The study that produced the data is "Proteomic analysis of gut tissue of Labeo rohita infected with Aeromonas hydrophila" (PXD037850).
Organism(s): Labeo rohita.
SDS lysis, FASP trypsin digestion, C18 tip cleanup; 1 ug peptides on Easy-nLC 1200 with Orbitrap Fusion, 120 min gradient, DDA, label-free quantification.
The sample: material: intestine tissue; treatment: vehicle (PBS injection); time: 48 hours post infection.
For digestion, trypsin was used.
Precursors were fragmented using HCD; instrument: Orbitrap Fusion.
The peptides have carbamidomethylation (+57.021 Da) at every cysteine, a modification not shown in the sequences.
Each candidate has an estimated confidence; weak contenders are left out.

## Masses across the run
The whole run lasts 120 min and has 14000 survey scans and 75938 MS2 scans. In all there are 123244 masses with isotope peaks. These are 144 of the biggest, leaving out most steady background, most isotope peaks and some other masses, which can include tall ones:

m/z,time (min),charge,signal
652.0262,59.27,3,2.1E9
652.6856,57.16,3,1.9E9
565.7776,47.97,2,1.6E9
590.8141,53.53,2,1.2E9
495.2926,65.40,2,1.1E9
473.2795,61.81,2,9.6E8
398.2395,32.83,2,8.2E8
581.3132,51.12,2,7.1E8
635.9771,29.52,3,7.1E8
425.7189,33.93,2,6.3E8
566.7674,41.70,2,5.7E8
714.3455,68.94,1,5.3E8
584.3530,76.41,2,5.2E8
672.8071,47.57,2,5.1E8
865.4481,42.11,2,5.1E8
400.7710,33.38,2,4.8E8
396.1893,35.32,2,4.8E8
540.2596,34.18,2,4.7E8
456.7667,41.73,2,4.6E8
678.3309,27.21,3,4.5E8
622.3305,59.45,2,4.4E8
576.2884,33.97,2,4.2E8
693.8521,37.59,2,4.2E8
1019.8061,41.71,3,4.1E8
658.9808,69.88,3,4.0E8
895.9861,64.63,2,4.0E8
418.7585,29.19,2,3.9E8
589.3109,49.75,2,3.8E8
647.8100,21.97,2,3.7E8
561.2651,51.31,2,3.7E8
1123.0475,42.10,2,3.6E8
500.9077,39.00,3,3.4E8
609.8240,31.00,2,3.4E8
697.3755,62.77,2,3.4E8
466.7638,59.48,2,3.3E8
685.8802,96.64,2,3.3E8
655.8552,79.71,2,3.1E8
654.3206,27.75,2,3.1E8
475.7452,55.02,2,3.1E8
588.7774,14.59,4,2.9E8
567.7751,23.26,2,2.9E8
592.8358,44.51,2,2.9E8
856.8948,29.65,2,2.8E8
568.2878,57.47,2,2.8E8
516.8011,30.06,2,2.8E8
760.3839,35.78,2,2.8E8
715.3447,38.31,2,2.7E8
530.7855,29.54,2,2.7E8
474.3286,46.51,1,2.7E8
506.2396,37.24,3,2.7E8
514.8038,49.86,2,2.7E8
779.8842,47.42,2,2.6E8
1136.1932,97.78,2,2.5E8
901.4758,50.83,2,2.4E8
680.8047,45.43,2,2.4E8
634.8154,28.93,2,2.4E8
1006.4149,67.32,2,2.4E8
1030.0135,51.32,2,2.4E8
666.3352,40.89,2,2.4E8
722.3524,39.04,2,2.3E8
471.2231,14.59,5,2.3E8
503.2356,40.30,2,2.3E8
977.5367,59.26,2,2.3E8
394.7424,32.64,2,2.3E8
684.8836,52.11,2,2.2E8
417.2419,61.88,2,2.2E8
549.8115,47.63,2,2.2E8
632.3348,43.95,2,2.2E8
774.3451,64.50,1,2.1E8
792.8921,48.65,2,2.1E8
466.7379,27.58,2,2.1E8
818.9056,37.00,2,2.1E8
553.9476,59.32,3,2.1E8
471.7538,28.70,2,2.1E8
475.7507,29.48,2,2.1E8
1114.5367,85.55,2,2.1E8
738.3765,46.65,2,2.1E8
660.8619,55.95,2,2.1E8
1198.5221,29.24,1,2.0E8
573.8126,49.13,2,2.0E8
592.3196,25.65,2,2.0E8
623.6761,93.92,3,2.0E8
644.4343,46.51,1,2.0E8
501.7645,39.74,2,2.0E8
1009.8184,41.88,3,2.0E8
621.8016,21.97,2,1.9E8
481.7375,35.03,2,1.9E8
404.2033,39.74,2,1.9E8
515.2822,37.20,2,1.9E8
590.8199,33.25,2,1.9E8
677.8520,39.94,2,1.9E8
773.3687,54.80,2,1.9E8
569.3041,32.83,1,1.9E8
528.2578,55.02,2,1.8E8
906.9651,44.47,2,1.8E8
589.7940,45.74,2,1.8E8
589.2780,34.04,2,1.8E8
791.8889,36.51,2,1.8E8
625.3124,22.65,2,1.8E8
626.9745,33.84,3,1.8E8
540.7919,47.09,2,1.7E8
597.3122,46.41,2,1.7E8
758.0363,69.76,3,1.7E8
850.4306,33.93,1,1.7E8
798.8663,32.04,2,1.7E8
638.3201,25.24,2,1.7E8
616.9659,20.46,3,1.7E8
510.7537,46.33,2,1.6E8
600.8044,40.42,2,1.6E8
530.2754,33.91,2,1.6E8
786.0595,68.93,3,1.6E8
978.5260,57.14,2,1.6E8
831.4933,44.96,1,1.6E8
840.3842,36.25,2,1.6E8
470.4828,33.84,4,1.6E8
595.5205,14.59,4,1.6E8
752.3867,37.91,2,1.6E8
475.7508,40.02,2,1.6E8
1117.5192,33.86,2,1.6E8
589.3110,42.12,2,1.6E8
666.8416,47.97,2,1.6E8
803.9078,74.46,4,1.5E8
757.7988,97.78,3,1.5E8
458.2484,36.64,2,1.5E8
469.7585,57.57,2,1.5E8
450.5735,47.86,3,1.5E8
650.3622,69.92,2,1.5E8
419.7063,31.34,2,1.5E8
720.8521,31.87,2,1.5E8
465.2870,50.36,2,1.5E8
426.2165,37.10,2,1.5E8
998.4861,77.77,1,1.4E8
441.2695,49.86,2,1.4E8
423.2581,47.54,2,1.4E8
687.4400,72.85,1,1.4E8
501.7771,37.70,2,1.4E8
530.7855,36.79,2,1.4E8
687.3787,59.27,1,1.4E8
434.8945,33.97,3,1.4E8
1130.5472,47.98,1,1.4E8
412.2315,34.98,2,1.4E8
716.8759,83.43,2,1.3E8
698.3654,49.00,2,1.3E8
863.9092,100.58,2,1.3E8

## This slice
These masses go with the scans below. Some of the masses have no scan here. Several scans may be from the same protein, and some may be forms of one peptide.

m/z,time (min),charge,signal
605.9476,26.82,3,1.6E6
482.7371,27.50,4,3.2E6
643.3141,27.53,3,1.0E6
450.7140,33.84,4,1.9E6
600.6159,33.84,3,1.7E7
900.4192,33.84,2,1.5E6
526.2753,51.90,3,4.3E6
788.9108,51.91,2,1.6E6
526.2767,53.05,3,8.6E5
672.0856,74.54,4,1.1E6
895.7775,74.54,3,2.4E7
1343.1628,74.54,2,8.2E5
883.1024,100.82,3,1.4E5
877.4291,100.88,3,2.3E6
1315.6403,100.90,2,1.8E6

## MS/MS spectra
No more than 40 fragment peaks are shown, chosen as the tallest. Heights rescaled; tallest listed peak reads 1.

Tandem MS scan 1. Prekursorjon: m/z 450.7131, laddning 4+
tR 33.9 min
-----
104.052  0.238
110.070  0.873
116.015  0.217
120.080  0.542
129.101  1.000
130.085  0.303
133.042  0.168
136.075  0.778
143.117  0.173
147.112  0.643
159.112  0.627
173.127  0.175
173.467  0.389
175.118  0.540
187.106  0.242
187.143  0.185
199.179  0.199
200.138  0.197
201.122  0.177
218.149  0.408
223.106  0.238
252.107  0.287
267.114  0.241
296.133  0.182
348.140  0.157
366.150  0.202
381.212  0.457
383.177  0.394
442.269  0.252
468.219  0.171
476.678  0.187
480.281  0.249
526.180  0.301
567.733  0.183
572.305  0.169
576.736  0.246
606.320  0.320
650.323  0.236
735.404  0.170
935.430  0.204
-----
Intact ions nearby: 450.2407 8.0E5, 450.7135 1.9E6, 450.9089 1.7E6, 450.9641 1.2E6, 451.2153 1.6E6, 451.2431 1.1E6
Best match: HNNCMASHLSPAVYAK (almost certain)
Fragment matches: {"104.052": "imm(M)", "110.070": "imm(H)", "129.101": "y1-H2O", "130.085": "y1-NH3", "133.042": "imm(C(cam))", "136.075": "imm(Y)", "147.112": "y1", "200.138": "y2-H2O", "201.122": "y2-NH3", "218.149": "y2", "252.107": "b2", "296.133": "internal ASH", "348.140": "b3-H2O", "366.150": "b3", "381.212": "y3", "476.678": "b8++", "480.281": "y4", "526.180": "b4", "567.733": "b10-H2O++", "572.305": "y11++", "576.736": "b10++", "735.404": "y7"}

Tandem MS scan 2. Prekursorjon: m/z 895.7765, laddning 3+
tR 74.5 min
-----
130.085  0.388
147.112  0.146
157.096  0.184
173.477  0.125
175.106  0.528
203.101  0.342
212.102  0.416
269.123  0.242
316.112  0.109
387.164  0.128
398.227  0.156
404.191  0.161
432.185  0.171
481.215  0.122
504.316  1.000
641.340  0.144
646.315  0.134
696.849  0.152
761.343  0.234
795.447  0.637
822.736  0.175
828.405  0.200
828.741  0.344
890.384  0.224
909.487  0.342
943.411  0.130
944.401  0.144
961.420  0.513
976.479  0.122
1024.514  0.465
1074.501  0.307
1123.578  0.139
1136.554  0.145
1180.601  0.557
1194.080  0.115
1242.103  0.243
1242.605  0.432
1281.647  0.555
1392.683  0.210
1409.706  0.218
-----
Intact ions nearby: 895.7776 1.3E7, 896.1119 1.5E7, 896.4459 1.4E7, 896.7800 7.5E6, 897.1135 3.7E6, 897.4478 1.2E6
Best match: TTPNGYTLDEAIQTGVDNPGHPFIK (highly likely)
Fragment matches: {"130.085": "y1-NH3", "147.112": "y1", "157.096": "internal GV", "175.106": "a2", "203.101": "b2", "212.102": "internal PN", "269.123": "internal PNG", "316.112": "internal DEA", "398.227": "y7++", "432.185": "internal PNGY", "504.316": "y4", "646.315": "internal PNGYTL", "696.849": "y13-NH3++", "795.447": "y7", "828.405": "y23+++", "828.741": "y23+++ iso1", "909.487": "y8", "1024.514": "y9", "1123.578": "y10", "1136.554": "y21++", "1180.601": "y11", "1242.103": "y23++", "1242.605": "y23++ iso1", "1281.647": "y12", "1392.683": "y13-NH3", "1409.706": "y13"}

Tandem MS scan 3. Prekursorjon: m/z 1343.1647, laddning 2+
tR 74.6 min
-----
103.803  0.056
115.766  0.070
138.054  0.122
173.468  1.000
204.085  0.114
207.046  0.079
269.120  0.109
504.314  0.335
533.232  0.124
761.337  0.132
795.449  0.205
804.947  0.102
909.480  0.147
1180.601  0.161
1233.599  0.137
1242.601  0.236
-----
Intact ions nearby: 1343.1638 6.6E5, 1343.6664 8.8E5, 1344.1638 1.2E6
The same neutral mass as scan 2, in a different charge state and at about the same time. The peaks in common include scan 2's y4, y7, y8 and y11.
Best match: TTPNGYTLDEAIQTGVDNPGHPFIK (about even)
Fragment matches: {"504.314": "y4", "533.232": "internal PNGYT", "795.449": "y7", "909.480": "y8", "1180.601": "y11", "1233.599": "y23-NH3++"}

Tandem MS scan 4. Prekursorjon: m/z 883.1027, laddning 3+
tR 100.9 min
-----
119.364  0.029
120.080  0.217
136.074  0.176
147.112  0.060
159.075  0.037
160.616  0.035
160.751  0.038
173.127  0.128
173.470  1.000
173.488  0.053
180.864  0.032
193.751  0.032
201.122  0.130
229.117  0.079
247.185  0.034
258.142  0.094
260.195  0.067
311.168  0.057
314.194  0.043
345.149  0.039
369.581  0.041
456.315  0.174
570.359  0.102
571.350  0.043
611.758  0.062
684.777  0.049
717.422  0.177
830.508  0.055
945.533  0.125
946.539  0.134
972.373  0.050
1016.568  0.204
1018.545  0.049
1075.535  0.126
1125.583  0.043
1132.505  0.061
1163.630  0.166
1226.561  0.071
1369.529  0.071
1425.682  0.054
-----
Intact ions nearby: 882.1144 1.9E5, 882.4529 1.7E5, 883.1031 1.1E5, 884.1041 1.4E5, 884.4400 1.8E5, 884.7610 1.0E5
Best match: TVGM[Oxidation]VAGDEESYEVFADLFNPVIK via the M+1 peak (highly likely)
Fragment matches: {"120.080": "imm(F)", "136.074": "imm(Y)", "147.112": "y1", "173.127": "a2", "201.122": "b2", "229.117": "internal EV", "258.142": "b3", "260.195": "y2", "311.168": "internal NPV", "456.315": "y4", "570.359": "y5", "717.422": "y6", "830.508": "y7", "945.533": "y8", "946.539": "y8 iso1", "1016.568": "y9", "1163.630": "y10"}

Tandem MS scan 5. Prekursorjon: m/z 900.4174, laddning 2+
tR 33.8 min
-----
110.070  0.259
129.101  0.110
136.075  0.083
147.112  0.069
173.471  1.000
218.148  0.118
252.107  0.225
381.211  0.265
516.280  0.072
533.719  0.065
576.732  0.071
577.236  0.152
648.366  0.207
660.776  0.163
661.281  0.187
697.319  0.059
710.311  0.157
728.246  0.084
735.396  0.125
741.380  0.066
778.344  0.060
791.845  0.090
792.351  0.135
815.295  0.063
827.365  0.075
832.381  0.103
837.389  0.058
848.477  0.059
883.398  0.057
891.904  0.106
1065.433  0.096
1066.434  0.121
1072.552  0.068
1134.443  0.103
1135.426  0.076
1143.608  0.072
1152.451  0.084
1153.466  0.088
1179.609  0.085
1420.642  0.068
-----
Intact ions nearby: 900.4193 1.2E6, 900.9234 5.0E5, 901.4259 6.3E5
Same neutral mass as scan 1, at another charge and at about the same time. Shared peaks include scan 1's b2, b10++, y1, y2, y3 and y7.
Best match: HNNCMASHLSPAVYAK (almost certain)
Fragment matches: {"110.070": "imm(H)", "129.101": "y1-H2O", "136.075": "imm(Y)", "147.112": "y1", "218.148": "y2", "252.107": "b2", "381.211": "y3", "576.732": "b10++", "648.366": "y6", "660.776": "b12++", "661.281": "b12++ iso1", "710.311": "b13++", "728.246": "b6", "735.396": "y7", "791.845": "b14++", "792.351": "b14++ iso1", "815.295": "b7", "827.365": "b15++", "848.477": "y8", "891.904": "prec-NH3++", "1065.433": "b9", "1066.434": "b9 iso1", "1134.443": "b10-H2O", "1135.426": "b10-NH3", "1143.608": "y11", "1152.451": "b10"}

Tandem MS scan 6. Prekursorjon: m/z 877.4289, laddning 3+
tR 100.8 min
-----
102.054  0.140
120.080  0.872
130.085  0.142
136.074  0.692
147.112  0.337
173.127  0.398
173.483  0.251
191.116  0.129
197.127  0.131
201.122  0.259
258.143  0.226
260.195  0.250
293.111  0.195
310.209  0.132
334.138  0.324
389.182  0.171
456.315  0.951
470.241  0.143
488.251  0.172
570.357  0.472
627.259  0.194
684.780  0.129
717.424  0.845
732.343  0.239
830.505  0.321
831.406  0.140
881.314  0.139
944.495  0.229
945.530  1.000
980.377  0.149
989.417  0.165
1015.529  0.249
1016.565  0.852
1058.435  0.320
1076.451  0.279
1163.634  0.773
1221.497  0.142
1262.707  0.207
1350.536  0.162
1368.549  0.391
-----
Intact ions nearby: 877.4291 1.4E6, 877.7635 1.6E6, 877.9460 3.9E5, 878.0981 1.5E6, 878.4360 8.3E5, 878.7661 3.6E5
Best match: TVGMVAGDEESYEVFADLFNPVIK (almost certain)
Fragment matches: {"102.054": "imm(E)", "120.080": "imm(F)", "130.085": "y1-NH3", "136.074": "imm(Y)", "147.112": "y1", "173.127": "a2", "197.127": "internal PV", "201.122": "b2", "258.143": "b3", "260.195": "y2", "293.111": "internal YE", "310.209": "internal PVI", "334.138": "internal FAD", "389.182": "b4", "456.315": "y4", "470.241": "b5-H2O", "488.251": "b5", "570.357": "y5", "717.424": "y6", "830.505": "y7", "945.530": "y8", "989.417": "b10", "1016.565": "y9", "1058.435": "b11-H2O", "1076.451": "b11", "1163.634": "y10", "1221.497": "b12-H2O", "1262.707": "y11", "1350.536": "b13-H2O", "1368.549": "b13"}

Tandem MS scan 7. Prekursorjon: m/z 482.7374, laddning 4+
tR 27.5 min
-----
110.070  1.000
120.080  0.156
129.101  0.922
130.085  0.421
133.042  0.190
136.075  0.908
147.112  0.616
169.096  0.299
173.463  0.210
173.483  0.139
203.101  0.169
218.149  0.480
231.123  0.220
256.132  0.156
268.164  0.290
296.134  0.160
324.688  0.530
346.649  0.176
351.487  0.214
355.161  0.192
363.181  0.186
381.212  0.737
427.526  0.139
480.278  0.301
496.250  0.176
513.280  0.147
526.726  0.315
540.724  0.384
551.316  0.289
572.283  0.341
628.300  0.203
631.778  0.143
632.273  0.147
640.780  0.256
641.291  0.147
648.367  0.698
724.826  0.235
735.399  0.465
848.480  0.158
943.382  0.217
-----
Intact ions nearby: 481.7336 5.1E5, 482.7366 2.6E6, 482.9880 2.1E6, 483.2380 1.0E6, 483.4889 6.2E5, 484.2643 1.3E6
Against scan 1, this peptide measures about 128.10 Da heavier. Shared peaks include that scan's y1, y2, y3, y4 and y7. Moved by the same mass, divided by the ion's charge: that scan's b8++ to 540.724 (b9++ here), b10++ to 640.780 (b11++ here).
Best match: KHNNCMASHLSPAVYAK (almost certain)
Fragment matches: {"110.070": "imm(H)", "129.101": "y1-H2O", "130.085": "y1-NH3", "133.042": "imm(C(cam))", "136.075": "imm(Y)", "147.112": "y1", "169.096": "internal PA", "218.149": "y2", "268.164": "internal PAV", "296.134": "internal ASH", "324.688": "y6++", "381.212": "y3", "427.526": "b11+++", "480.278": "y4", "540.724": "b9++", "551.316": "y5", "631.778": "b11-H2O++", "632.273": "b11-NH3++", "640.780": "b11++", "648.367": "y6", "724.826": "b13++", "735.399": "y7", "848.480": "y8", "943.382": "b8"}

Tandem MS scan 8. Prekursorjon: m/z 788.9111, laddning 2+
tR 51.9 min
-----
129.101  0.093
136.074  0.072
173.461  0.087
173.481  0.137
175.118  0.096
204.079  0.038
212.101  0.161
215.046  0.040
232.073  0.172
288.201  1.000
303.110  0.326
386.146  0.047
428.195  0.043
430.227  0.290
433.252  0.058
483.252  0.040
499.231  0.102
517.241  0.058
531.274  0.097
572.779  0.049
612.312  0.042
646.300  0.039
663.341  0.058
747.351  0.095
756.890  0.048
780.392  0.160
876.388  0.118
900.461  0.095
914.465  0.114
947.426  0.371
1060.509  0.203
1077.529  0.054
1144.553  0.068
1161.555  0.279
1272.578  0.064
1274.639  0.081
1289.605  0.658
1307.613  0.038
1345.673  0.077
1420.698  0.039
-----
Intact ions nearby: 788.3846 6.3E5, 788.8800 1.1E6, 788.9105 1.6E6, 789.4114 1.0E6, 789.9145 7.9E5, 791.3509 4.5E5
Best match: RIYPPSAEYPDLR (almost certain)
Fragment matches: {"136.074": "imm(Y)", "175.118": "y1", "288.201": "y2", "433.252": "b3", "483.252": "y4-NH3", "572.779": "y10++", "663.341": "y5", "780.392": "prec-NH3++", "914.465": "b8", "1060.509": "b9-NH3", "1077.529": "b9", "1144.553": "y10", "1272.578": "b11-NH3", "1289.605": "b11", "1307.613": "y11", "1420.698": "y12"}
Further peaks fit a co-eluting peptide: ACALTIAETDTPGEK [z=2] - b2 232.073, b3 303.110, y4 430.227, b5 517.241, y5 531.274, y6 646.300, y8 876.388, y9 947.426, y11 1161.555, y12 1274.639, y13 1345.673

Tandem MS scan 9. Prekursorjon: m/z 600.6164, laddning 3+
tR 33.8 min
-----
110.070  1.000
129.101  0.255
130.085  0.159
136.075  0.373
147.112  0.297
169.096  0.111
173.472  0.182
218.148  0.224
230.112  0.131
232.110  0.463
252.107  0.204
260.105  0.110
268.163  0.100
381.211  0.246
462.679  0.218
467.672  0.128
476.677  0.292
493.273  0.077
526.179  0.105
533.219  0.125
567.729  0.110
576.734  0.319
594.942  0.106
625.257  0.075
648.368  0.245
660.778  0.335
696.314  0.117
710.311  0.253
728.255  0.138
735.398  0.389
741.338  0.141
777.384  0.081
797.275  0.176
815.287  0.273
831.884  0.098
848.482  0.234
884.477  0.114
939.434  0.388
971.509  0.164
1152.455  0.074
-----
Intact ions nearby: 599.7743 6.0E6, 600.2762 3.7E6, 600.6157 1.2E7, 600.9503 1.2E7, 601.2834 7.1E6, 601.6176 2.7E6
The same neutral mass as scan 1, at another charge and at about the same time. Shared peaks include that scan's b2, b4, b8++, b10++, y1, y2, y3 and y7.
Best match: HNNCMASHLSPAVYAK (almost certain)
Fragment matches: {"110.070": "imm(H)", "129.101": "y1-H2O", "130.085": "y1-NH3", "136.075": "imm(Y)", "147.112": "y1", "169.096": "internal PA", "218.148": "y2", "252.107": "b2", "268.163": "internal PAV", "381.211": "y3", "467.672": "b8-H2O++", "476.677": "b8++", "493.273": "y9++", "526.179": "b4", "533.219": "b9++", "567.729": "b10-H2O++", "576.734": "b10++", "594.942": "prec-NH3+++", "625.257": "b11++", "648.368": "y6", "660.778": "b12++", "710.311": "b13++", "728.255": "b6", "735.398": "y7", "797.275": "b7-H2O", "815.287": "b7", "831.884": "y15++", "848.482": "y8", "1152.455": "b10"}

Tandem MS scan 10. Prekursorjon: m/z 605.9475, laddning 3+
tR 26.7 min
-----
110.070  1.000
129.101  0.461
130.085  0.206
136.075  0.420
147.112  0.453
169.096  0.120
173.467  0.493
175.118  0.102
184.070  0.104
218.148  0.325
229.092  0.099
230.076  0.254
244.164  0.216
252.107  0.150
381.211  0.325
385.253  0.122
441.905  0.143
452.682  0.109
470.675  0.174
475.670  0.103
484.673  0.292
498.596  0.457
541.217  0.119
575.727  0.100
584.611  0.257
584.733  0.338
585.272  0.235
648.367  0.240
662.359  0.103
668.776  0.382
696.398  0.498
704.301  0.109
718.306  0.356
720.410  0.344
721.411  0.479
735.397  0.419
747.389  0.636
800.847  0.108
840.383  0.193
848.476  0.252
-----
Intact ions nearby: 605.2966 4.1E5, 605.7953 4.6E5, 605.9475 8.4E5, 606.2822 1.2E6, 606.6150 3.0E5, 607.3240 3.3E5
Against scan 9, the neutral mass is about 15.99 Da heavier. Shared peaks include scan 9's b2, y1, y2, y3, y6, y7 and y8. Shifted by that mass, divided by the ion's charge: that scan's b8++ to 484.673, b9++ to 541.217, b10++ to 584.733, b12++ to 668.776, b13++ to 718.306.
Best match: HNNCM[Oxidation]ASHLSPAVYAK (almost certain)
Fragment matches: {"110.070": "imm(H)", "129.101": "y1-H2O", "130.085": "y1-NH3", "136.075": "imm(Y)", "147.112": "y1", "169.096": "internal PA", "218.148": "y2", "229.092": "internal NN", "252.107": "b2", "381.211": "y3", "475.670": "b8-H2O++", "484.673": "b8++", "541.217": "b9++", "575.727": "b10-H2O++", "584.611": "prec-CH4SO+++", "584.733": "b10++", "648.367": "y6", "668.776": "b12++", "718.306": "b13++", "735.397": "y7", "848.476": "y8"}

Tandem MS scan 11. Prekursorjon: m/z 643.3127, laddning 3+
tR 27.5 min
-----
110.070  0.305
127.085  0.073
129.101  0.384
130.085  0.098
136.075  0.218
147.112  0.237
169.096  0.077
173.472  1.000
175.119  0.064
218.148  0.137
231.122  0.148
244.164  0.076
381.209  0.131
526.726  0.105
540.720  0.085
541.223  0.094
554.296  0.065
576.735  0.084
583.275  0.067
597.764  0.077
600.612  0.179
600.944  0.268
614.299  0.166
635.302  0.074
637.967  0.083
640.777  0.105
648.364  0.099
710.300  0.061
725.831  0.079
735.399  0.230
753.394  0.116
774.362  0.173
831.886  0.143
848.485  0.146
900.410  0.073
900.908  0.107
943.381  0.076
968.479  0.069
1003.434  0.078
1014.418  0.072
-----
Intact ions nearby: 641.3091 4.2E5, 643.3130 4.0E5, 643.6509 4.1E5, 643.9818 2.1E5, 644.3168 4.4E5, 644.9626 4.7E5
The same neutral mass as scan 7, at another charge and at about the same time. Recurring here: scan 7's b9++, b11++, y1, y2, y3, y6, y7 and y8.
Best match: KHNNCMASHLSPAVYAK (almost certain)
Fragment matches: {"110.070": "imm(H)", "129.101": "y1-H2O", "130.085": "y1-NH3", "136.075": "imm(Y)", "147.112": "y1", "218.148": "y2", "381.209": "y3", "540.720": "b9++", "541.223": "b9++ iso1", "600.612": "y16+++", "600.944": "y16+++ iso1", "640.777": "b11++", "648.364": "y6", "735.399": "y7", "774.362": "b14++", "831.886": "y15++", "848.485": "y8", "900.410": "y16++", "900.908": "y16++ iso1", "943.381": "b8"}

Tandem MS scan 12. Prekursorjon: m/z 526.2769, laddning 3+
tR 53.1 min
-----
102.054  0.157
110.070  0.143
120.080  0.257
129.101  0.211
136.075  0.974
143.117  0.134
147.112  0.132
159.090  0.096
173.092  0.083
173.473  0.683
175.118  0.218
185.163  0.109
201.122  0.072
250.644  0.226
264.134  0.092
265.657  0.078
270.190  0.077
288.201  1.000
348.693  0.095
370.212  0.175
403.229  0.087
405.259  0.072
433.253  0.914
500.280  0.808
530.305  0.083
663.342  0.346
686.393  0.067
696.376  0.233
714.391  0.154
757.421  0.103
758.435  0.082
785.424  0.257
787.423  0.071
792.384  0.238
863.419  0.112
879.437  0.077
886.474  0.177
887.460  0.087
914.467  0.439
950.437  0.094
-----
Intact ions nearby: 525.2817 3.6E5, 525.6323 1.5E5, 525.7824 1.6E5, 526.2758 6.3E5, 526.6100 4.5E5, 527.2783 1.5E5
Same neutral mass as scan 8, at another charge. Shared peaks include that scan's b3, b8, y1, y2 and y5.
Best match: RIYPPSAEYPDLR (almost certain)
Fragment matches: {"102.054": "imm(E)", "136.075": "imm(Y)", "175.118": "y1", "250.644": "y4++", "265.657": "b4++", "270.190": "b2", "288.201": "y2", "348.693": "b6-H2O++", "403.229": "y3", "405.259": "a3", "433.253": "b3", "500.280": "y4", "530.305": "b4", "663.342": "y5", "686.393": "a6", "696.376": "b6-H2O", "714.391": "b6", "785.424": "b7", "792.384": "y6", "863.419": "y7", "886.474": "a8", "914.467": "b8"}

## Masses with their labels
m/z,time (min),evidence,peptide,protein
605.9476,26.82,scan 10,HNNCM[Oxidation]ASHLSPAVYAK,"Creatine kinase U-type, mitochondrial (A0ABQ8LC62)"
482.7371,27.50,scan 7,KHNNCMASHLSPAVYAK,"Creatine kinase U-type, mitochondrial (A0ABQ8LC62)"
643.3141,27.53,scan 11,KHNNCMASHLSPAVYAK,"Creatine kinase U-type, mitochondrial (A0ABQ8LC62)"
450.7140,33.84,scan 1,HNNCMASHLSPAVYAK,"Creatine kinase U-type, mitochondrial (A0ABQ8LC62)"
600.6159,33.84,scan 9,HNNCMASHLSPAVYAK,"Creatine kinase U-type, mitochondrial (A0ABQ8LC62)"
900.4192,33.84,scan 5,HNNCMASHLSPAVYAK,"Creatine kinase U-type, mitochondrial (A0ABQ8LC62)"
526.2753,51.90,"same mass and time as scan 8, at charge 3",RIYPPSAEYPDLR,"Creatine kinase U-type, mitochondrial (A0ABQ8LC62)"
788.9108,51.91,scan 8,RIYPPSAEYPDLR,"Creatine kinase U-type, mitochondrial (A0ABQ8LC62)"
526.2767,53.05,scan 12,RIYPPSAEYPDLR,"Creatine kinase U-type, mitochondrial (A0ABQ8LC62)"
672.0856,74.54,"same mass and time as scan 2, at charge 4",TTPNGYTLDEAIQTGVDNPGHPFIK,"Creatine kinase U-type, mitochondrial (A0ABQ8LC62)"
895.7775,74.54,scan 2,TTPNGYTLDEAIQTGVDNPGHPFIK,"Creatine kinase U-type, mitochondrial (A0ABQ8LC62)"
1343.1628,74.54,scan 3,TTPNGYTLDEAIQTGVDNPGHPFIK (uncertain),"Creatine kinase U-type, mitochondrial (A0ABQ8LC62), if the peptide is right"
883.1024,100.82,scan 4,TVGM[Oxidation]VAGDEESYEVFADLFNPVIK via the M+1 peak,"Creatine kinase U-type, mitochondrial (A0ABQ8LC62)"
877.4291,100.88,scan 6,TVGMVAGDEESYEVFADLFNPVIK,"Creatine kinase U-type, mitochondrial (A0ABQ8LC62)"
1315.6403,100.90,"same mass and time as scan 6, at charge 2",TVGMVAGDEESYEVFADLFNPVIK,"Creatine kinase U-type, mitochondrial (A0ABQ8LC62)"

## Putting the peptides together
- Scans 1, 2, 4, 5, 6, 7, 8, 9, 10, 11 and 12: 5 peptides of Creatine kinase U-type, mitochondrial (H4Q32_018390, A0ABQ8LC62). These scans cover residues 200-229 and 234-282 of its 571 residues. Scan 3 may belong here too.